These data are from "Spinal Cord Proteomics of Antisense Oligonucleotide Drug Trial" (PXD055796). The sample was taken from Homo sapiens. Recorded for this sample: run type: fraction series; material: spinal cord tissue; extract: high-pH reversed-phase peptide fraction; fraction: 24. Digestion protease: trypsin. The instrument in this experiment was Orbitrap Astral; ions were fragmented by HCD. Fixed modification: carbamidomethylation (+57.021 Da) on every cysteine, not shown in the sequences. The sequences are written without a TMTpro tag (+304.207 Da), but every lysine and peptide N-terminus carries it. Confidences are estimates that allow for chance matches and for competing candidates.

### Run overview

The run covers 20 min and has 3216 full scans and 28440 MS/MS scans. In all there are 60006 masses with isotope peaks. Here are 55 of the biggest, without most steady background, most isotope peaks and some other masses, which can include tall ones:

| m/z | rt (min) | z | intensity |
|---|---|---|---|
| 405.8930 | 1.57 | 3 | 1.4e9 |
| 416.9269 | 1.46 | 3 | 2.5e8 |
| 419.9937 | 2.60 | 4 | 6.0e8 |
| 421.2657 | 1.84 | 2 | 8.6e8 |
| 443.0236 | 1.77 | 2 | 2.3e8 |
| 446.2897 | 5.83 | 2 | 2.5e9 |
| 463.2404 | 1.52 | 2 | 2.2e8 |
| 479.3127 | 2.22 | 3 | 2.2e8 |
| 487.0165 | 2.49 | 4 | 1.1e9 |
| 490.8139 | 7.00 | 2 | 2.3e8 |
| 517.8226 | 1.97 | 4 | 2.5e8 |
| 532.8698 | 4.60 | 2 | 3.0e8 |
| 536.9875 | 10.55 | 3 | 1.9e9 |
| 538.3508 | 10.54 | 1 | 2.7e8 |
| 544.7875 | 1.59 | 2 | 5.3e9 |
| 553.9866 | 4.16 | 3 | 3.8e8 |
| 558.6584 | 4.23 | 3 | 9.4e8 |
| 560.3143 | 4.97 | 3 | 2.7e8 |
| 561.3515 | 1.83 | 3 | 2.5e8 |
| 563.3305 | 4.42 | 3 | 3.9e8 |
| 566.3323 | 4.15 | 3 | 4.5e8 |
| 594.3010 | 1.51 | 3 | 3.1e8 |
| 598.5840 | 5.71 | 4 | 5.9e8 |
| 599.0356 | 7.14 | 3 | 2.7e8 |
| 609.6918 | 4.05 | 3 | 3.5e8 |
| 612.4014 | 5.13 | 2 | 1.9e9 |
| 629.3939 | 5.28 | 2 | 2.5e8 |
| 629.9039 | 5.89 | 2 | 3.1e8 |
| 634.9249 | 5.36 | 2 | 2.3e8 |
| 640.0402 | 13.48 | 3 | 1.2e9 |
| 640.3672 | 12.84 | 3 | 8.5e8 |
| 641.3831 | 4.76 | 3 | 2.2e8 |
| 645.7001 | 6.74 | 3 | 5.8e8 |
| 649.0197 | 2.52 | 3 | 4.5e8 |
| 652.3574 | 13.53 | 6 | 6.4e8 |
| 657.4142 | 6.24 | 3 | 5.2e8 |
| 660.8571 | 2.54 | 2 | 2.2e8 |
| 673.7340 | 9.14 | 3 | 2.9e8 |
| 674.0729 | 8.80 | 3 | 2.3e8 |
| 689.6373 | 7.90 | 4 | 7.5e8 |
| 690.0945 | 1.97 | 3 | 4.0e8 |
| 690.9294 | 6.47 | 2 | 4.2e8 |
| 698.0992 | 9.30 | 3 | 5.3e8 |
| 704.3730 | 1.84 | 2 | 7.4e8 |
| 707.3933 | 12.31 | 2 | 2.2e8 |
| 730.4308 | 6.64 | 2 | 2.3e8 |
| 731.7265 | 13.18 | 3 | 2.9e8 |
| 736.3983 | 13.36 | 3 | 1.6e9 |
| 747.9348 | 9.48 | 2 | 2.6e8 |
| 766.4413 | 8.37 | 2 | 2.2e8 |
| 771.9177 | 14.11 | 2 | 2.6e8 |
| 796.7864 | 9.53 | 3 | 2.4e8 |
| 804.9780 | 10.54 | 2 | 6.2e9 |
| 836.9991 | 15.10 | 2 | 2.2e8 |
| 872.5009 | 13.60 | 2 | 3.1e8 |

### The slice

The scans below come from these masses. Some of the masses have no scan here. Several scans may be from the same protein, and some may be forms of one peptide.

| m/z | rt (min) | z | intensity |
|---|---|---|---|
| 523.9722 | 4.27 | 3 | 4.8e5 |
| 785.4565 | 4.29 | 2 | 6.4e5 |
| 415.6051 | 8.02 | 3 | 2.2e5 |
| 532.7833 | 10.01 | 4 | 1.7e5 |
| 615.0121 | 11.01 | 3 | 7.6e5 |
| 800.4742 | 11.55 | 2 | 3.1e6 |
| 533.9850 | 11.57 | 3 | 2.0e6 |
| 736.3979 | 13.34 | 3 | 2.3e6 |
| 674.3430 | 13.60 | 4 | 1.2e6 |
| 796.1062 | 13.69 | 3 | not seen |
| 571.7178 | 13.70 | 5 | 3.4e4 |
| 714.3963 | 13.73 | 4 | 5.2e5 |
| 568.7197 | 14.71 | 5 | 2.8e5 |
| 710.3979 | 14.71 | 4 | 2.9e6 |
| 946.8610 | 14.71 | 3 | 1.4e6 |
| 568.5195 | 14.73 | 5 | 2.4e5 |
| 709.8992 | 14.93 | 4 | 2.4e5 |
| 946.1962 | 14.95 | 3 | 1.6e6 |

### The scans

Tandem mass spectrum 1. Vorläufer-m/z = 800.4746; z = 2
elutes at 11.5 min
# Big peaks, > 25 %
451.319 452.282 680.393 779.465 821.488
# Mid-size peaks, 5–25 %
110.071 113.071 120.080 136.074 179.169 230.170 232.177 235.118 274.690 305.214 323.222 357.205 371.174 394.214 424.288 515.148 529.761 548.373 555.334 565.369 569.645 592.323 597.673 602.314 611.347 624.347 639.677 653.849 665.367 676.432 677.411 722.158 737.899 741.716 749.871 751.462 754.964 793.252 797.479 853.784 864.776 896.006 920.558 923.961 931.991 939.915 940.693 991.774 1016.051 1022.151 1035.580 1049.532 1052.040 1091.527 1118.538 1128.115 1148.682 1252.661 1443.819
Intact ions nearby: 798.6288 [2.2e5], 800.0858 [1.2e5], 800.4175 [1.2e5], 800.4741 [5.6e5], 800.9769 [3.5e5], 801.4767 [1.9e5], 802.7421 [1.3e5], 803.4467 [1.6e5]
Assignments: [(451.32, "y1 +K"), (611.35, "y2 +C"), (821.49, "y4 +PL"), (920.56, "y5 +V"), (1035.58, "y6 +D"), (1148.68, "y7 +L"), (452.28, "b1 +F"), (565.37, "b2 +L"), (680.39, "b3 +D"), (779.47, "b4 +V"), (424.29, "a1"), (751.46, "a4"), (371.17, "internal PLC"), (120.08, "imm(F)"), (305.21, "cleaved tag")]
Likeliest peptide: FLDVPLCK
Posterior probability: 99%
Protein: Folate receptor beta (FOLR2, P14207)

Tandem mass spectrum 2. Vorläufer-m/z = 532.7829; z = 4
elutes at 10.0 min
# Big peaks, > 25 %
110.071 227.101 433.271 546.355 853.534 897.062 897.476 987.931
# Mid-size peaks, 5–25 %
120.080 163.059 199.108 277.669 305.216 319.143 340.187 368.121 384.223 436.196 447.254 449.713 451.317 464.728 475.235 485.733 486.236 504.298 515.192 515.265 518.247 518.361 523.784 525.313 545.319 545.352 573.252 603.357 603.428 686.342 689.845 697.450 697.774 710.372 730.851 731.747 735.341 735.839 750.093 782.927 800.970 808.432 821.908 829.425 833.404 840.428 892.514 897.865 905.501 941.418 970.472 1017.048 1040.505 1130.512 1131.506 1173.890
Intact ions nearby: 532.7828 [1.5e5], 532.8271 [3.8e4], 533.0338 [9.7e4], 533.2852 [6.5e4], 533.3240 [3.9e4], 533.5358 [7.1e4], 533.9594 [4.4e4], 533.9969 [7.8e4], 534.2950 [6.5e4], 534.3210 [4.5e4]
Assignments: [(436.20, "y3 +TCR"), (573.25, "y4 +H"), (686.34, "y5 +L"), (833.40, "y6 +F"), (970.47, "y7 +H"), (485.73, "y7^2"), (1130.51, "y8 +C"), (735.34, "y11^2 +PEI"), (433.27, "b1 +Q"), (546.36, "b2 +L"), (897.48, "b12^2"), (518.36, "a2"), (340.19, "internal LPE"), (110.07, "imm(H)"), (120.08, "imm(F)"), (305.22, "cleaved tag"), (735.84, "y11^2+i")]
Likeliest peptide: QLLPEICHFLHTCR
Posterior probability: 99%
Protein: Neurofibromin (NF1, P21359)

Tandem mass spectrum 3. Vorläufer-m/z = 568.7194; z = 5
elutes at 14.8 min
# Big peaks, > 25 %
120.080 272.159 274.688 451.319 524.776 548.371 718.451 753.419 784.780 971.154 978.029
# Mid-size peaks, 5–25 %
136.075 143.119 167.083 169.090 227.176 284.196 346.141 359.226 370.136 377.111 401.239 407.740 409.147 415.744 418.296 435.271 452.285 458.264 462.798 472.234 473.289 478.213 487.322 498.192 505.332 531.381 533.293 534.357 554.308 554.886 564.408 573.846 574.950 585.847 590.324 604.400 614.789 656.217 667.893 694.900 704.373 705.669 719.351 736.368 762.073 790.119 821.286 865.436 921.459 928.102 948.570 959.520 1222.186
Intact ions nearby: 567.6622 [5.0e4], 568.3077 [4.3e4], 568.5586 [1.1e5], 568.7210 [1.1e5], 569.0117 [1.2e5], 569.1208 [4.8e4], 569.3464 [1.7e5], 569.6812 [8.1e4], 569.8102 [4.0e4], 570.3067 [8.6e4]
Assignments: [(451.32, "y1 +K"), (564.41, "y2 +L"), (505.33, "b2 +VT"), (604.40, "b3 +V"), (718.45, "b4 +N"), (487.32, "b2-18"), (136.08, "imm(Y)")]
Likeliest peptide: VTVNTNMVDLNDYLQHILK with an M+1 precursor
Posterior probability: 60%
Protein: Coatomer subunit beta (COPB1, P53618), if the peptide is right

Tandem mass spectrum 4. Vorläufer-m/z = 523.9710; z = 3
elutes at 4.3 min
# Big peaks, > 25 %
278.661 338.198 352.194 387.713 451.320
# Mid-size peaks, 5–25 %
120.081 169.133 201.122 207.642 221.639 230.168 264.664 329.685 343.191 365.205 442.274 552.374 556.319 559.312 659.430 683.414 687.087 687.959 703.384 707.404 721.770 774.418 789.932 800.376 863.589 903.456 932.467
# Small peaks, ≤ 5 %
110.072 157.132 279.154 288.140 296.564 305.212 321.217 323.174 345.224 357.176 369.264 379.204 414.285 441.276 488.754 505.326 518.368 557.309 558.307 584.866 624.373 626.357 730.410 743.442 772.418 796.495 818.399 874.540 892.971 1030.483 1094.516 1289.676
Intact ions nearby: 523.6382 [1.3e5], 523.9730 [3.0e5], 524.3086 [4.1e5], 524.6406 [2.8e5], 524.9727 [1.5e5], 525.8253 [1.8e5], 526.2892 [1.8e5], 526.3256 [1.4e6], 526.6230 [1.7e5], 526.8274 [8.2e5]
Assignments: [(451.32, "y1 +K"), (552.37, "y2 +T"), (683.41, "y3 +M"), (796.50, "y4 +I"), (442.27, "b1 +H"), (221.64, "b1^2"), (556.32, "b2 +N"), (278.66, "b2^2"), (703.38, "b3 +F"), (352.19, "b3^2"), (774.42, "b4 +A"), (387.71, "b4^2"), (343.19, "b3-18^2"), (379.20, "b4-17^2"), (414.29, "a1"), (110.07, "imm(H)"), (120.08, "imm(F)"), (305.21, "cleaved tag")]
Likeliest peptide: HNFAIMTK
Posterior probability: 98%
Protein: Calcium-binding protein 39-like (CAB39L, Q9H9S4)

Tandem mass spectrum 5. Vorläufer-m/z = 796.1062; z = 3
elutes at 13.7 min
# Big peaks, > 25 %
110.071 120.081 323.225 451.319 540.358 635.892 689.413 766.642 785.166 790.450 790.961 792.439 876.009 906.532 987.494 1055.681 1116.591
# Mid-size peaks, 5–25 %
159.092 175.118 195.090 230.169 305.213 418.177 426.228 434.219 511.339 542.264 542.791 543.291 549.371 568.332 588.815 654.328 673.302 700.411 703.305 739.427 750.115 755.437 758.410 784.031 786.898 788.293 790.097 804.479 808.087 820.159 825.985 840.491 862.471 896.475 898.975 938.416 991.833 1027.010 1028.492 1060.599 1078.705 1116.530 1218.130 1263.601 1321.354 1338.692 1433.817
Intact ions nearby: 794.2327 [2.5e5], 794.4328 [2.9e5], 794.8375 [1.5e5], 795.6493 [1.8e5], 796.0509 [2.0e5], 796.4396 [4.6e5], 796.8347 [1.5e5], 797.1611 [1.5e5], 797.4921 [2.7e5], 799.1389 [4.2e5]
Assignments: [(175.12, "y1 +R"), (434.22, "y3 +MQ"), (987.49, "y8"), (1116.53, "y9 +E"), (1263.60, "y10 +F"), (635.89, "b5^2"), (700.41, "b6^2 +E"), (790.10, "parent-18^3"), (120.08, "imm(F)"), (159.09, "imm(W)"), (305.21, "cleaved tag")]
Likeliest peptide: LKSWFEPLVEDMQR
Posterior probability: 55%
Protein: Apolipoprotein E (APOE, P02649), if the peptide is right

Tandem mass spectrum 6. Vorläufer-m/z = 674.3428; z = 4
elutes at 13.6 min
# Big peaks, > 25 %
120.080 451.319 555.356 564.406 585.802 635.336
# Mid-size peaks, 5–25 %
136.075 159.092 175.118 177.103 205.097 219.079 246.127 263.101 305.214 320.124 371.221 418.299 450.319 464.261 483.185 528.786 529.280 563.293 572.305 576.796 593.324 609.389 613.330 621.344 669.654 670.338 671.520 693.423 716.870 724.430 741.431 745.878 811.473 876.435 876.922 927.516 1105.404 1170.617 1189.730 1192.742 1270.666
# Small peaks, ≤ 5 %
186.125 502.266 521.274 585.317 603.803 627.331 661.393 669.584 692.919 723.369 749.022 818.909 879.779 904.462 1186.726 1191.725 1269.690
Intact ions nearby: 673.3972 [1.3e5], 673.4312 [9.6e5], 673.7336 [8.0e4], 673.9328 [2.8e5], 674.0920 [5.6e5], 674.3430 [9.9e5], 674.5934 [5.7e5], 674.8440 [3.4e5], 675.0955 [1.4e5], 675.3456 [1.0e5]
Assignments: [(451.32, "y1 +K"), (564.41, "y2 +I"), (724.43, "y3 +C"), (811.47, "y4 +S"), (529.28, "y6^2 +DM"), (418.30, "b1 +I"), (555.36, "b2 +H"), (741.43, "b3 +W"), (371.22, "b3^2"), (927.52, "b4 +W"), (464.26, "b4^2"), (528.79, "b5^2 +E"), (1170.62, "b6 +N"), (585.80, "b6^2"), (1269.69, "b7 +V"), (635.34, "b7^2"), (716.87, "b8^2 +Y"), (818.91, "b10^2 +GF"), (876.44, "b11^2 +D"), (576.80, "b6-18^2"), (669.58, "parent-18^4"), (177.10, "internal GF-28"), (205.10, "internal GF"), (219.08, "internal MS"), (263.10, "internal FD"), (320.12, "internal GFD"), (483.19, "internal YGFD"), (120.08, "imm(F)"), (136.08, "imm(Y)"), (159.09, "imm(W)"), (305.21, "cleaved tag")]
Likeliest peptide: IHWWENVYGFDMSCIK with an M+1 precursor
Posterior probability: 99%
Protein: Protein arginine N-methyltransferase 1 (PRMT1, Q99873)

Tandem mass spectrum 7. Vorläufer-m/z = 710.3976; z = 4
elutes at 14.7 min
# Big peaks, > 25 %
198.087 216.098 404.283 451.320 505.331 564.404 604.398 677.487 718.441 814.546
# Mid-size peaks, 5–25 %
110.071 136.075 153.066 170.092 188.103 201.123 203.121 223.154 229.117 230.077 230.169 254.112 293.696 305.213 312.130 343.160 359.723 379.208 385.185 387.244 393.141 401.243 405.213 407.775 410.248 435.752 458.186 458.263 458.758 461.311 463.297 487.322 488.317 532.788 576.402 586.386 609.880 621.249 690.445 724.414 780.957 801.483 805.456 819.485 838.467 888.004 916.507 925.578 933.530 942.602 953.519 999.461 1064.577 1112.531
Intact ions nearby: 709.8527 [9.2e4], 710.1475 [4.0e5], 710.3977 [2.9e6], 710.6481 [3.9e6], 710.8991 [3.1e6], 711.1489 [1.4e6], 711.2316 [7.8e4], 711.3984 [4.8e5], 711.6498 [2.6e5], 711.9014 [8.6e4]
Assignments: [(451.32, "y1 +K"), (564.40, "y2 +L"), (677.49, "y3 +I"), (814.55, "y4 +H"), (407.78, "y4^2"), (942.60, "y5 +Q"), (609.88, "y7^2 +YL"), (724.41, "y9^2 +ND"), (780.96, "y10^2 +L"), (838.47, "y11^2 +D"), (888.00, "y12^2 +V"), (953.52, "y13^2 +M"), (404.28, "b1 +V"), (505.33, "b2 +T"), (604.40, "b3 +V"), (718.44, "b4 +N"), (819.49, "b5 +T"), (933.53, "b6 +N"), (1064.58, "b7 +M"), (925.58, "y5-17"), (463.30, "y5-17^2"), (487.32, "b2-18"), (586.39, "b3-18"), (801.48, "b5-18"), (916.51, "b6-17"), (576.40, "a3"), (690.45, "a4"), (188.10, "internal NT-28"), (198.09, "internal NT-18"), (201.12, "internal TV"), (216.10, "internal NT"), (229.12, "internal DL"), (230.08, "internal ND"), (343.16, "internal DLN"), (379.21, "internal LQH"), (393.14, "internal NDY"), (405.21, "internal YLQ"), (458.19, "internal DLND"), (110.07, "imm(H)"), (136.08, "imm(Y)"), (305.21, "cleaved tag")]
Likeliest peptide: VTVNTNMVDLNDYLQHILK
Posterior probability: 99%
Protein: Coatomer subunit beta (COPB1, P53618)

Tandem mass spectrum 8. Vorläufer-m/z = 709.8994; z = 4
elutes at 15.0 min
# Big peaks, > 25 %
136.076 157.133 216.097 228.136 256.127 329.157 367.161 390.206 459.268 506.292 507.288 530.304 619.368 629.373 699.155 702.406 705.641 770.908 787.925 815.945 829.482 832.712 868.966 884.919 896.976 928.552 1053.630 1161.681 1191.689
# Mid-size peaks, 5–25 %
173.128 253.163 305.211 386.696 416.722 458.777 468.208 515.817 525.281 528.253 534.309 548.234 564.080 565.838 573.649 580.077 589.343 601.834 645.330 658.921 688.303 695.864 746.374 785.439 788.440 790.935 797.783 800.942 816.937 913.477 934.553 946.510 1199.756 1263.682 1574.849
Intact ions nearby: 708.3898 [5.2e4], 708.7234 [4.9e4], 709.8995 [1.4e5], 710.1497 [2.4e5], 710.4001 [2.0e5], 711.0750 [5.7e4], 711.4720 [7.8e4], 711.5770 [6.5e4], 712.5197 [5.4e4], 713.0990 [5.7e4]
Assignments: [(459.27, "y4"), (530.30, "y5 +A"), (629.37, "y6 +V"), (829.48, "y8 +SI"), (928.55, "y9 +V"), (1574.85, "y15"), (787.93, "y15^2"), (506.29, "b2 +NS"), (619.37, "b3 +I"), (934.55, "b6 +TLT"), (1161.68, "b8 +NL"), (329.16, "y3-17"), (702.41, "b4-18"), (705.64, "parent-17^4"), (256.13, "internal TPG"), (548.23, "internal PGTEY"), (136.08, "imm(Y)")]
Likeliest peptide: NSITLTNLTPGTEYVVSIVALNGR
Posterior probability: 90%
Protein: Fibronectin (FN1, P02751)

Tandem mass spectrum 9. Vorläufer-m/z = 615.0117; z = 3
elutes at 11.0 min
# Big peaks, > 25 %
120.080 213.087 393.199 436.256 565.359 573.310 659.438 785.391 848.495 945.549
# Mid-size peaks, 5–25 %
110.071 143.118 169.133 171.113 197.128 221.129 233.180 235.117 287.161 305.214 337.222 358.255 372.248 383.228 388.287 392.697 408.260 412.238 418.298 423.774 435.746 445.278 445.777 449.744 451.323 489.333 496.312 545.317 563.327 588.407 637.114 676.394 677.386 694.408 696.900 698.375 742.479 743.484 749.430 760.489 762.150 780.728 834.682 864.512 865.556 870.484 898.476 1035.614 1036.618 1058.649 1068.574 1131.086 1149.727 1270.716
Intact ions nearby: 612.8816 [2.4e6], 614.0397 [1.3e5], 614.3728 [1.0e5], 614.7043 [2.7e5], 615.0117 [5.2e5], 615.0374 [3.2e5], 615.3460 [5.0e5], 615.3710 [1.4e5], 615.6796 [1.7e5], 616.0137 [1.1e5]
Assignments: [(563.33, "y5"), (749.43, "y7 +SV"), (848.50, "y8 +V"), (945.55, "y9 +P"), (1058.65, "y10 +I"), (1270.72, "y12 +PD"), (436.26, "b1 +M"), (573.31, "b2 +H"), (287.16, "b2^2"), (785.39, "b4 +PD"), (393.20, "b4^2"), (898.48, "b5 +I"), (449.74, "b5^2"), (408.26, "a1"), (545.32, "a2"), (870.48, "a5"), (169.13, "internal PV-28"), (197.13, "internal PV"), (213.09, "internal PD"), (235.12, "internal HP"), (383.23, "internal PVSV"), (496.31, "internal PVSVI"), (110.07, "imm(H)"), (120.08, "imm(F)"), (305.21, "cleaved tag")]
Likeliest peptide: MHPDIPVSVIFGAR
Posterior probability: 99%
Protein: 1-acylglycerol-3-phosphate O-acyltransferase ABHD5 (ABHD5, Q8WTS1)
Apparently also in the isolation window: LAVATFAGIENK, 3+, precursor 614.70. Ions: y1 451.32, b2 489.33, y2 565.36, b3 588.41, b4 659.44, y3 694.41, b5 760.49, y5 864.51, b8 1035.61

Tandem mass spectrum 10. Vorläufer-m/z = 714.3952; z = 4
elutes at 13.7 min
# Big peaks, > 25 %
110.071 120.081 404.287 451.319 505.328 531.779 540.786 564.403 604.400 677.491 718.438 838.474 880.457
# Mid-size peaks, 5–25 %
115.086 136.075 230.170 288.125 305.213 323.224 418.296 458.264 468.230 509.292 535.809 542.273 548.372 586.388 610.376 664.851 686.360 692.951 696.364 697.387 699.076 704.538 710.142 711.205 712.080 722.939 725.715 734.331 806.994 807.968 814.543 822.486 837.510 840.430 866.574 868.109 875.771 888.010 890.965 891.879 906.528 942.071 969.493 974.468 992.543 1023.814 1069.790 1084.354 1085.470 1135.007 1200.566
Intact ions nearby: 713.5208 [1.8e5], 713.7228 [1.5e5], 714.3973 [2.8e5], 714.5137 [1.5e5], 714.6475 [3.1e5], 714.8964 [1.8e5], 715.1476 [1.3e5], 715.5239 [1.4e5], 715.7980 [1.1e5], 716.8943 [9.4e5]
Compared with scan 7, this peptide measures about 15.99 Da heavier. The peaks in common include that scan's b3, b4, y1, y2, y3, y4, y11^2 and y12^2.
Assignments: [(451.32, "y1 +K"), (564.40, "y2 +L"), (677.49, "y3 +I"), (814.54, "y4 +H"), (838.47, "y11^2"), (888.01, "y12^2 +V"), (404.29, "b1 +V"), (505.33, "b2 +T"), (604.40, "b3 +V"), (718.44, "b4 +N"), (586.39, "b3-18"), (710.14, "parent-17^4"), (542.27, "internal YLQH"), (110.07, "imm(H)"), (136.08, "imm(Y)"), (305.21, "cleaved tag")]
Likeliest peptide: VTVNTNM[Oxidation]VDLNDYLQHILK
Posterior probability: 99%
Protein: Coatomer subunit beta (COPB1, P53618)

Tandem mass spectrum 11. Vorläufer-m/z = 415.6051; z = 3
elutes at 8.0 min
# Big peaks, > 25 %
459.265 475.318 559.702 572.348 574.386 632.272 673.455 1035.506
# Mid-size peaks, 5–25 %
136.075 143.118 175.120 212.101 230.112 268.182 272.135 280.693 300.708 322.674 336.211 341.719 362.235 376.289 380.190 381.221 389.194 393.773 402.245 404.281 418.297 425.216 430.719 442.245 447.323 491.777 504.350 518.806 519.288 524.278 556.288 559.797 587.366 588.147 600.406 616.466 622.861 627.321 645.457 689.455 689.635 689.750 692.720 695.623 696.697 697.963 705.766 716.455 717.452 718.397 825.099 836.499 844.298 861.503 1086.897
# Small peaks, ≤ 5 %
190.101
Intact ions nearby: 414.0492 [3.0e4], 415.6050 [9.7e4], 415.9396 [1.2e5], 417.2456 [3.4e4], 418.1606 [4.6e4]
Assignments: [(175.12, "y1 +R"), (402.25, "y3 +IN"), (459.27, "y4 +G"), (572.35, "y5 +L"), (336.21, "y6^2 +V"), (362.24, "b1 +G"), (475.32, "b2 +I"), (574.39, "b3 +V"), (673.46, "b4 +V"), (272.14, "y2-17"), (447.32, "a2"), (645.46, "a4")]
Likeliest peptide: GIVVLGINR
Posterior probability: 99%
Protein: Methylglutaconyl-CoA hydratase, mitochondrial (AUH, Q13825)

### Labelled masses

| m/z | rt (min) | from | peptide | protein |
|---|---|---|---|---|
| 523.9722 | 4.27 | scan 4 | HNFAIMTK | CAB39L |
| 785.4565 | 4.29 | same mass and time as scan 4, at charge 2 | HNFAIMTK | CAB39L |
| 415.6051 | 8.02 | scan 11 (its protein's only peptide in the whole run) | GIVVLGINR | AUH (rests on one peptide) |
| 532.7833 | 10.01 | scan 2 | QLLPEICHFLHTCR | NF1 |
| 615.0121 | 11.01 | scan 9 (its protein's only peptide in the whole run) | MHPDIPVSVIFGAR | ABHD5 (rests on one peptide) |
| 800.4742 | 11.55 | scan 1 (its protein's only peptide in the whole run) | FLDVPLCK | FOLR2 (rests on one peptide) |
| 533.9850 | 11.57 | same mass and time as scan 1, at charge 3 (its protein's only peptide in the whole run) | FLDVPLCK | FOLR2 (rests on one peptide) |
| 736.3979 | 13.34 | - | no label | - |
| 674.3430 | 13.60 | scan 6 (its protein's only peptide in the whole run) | IHWWENVYGFDMSCIK with an M+1 precursor | PRMT1 (rests on one peptide) |
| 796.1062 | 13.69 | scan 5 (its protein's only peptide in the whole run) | LKSWFEPLVEDMQR (uncertain) | APOE, if the peptide is right (rests on one peptide) |
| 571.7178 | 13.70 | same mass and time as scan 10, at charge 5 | VTVNTNM[Oxidation]VDLNDYLQHILK | COPB1 |
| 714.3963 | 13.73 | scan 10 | VTVNTNM[Oxidation]VDLNDYLQHILK | COPB1 |
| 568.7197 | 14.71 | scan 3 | VTVNTNMVDLNDYLQHILK with an M+1 precursor (uncertain) | COPB1, if the peptide is right |
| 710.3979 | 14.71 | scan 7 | VTVNTNMVDLNDYLQHILK | COPB1 |
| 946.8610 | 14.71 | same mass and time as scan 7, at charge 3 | VTVNTNMVDLNDYLQHILK | COPB1 |
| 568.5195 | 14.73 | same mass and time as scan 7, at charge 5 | VTVNTNMVDLNDYLQHILK | COPB1 |
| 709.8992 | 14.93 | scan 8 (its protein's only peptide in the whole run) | NSITLTNLTPGTEYVVSIVALNGR | FN1 (rests on one peptide) |
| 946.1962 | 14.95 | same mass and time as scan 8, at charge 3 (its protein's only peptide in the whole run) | NSITLTNLTPGTEYVVSIVALNGR | FN1 (rests on one peptide) |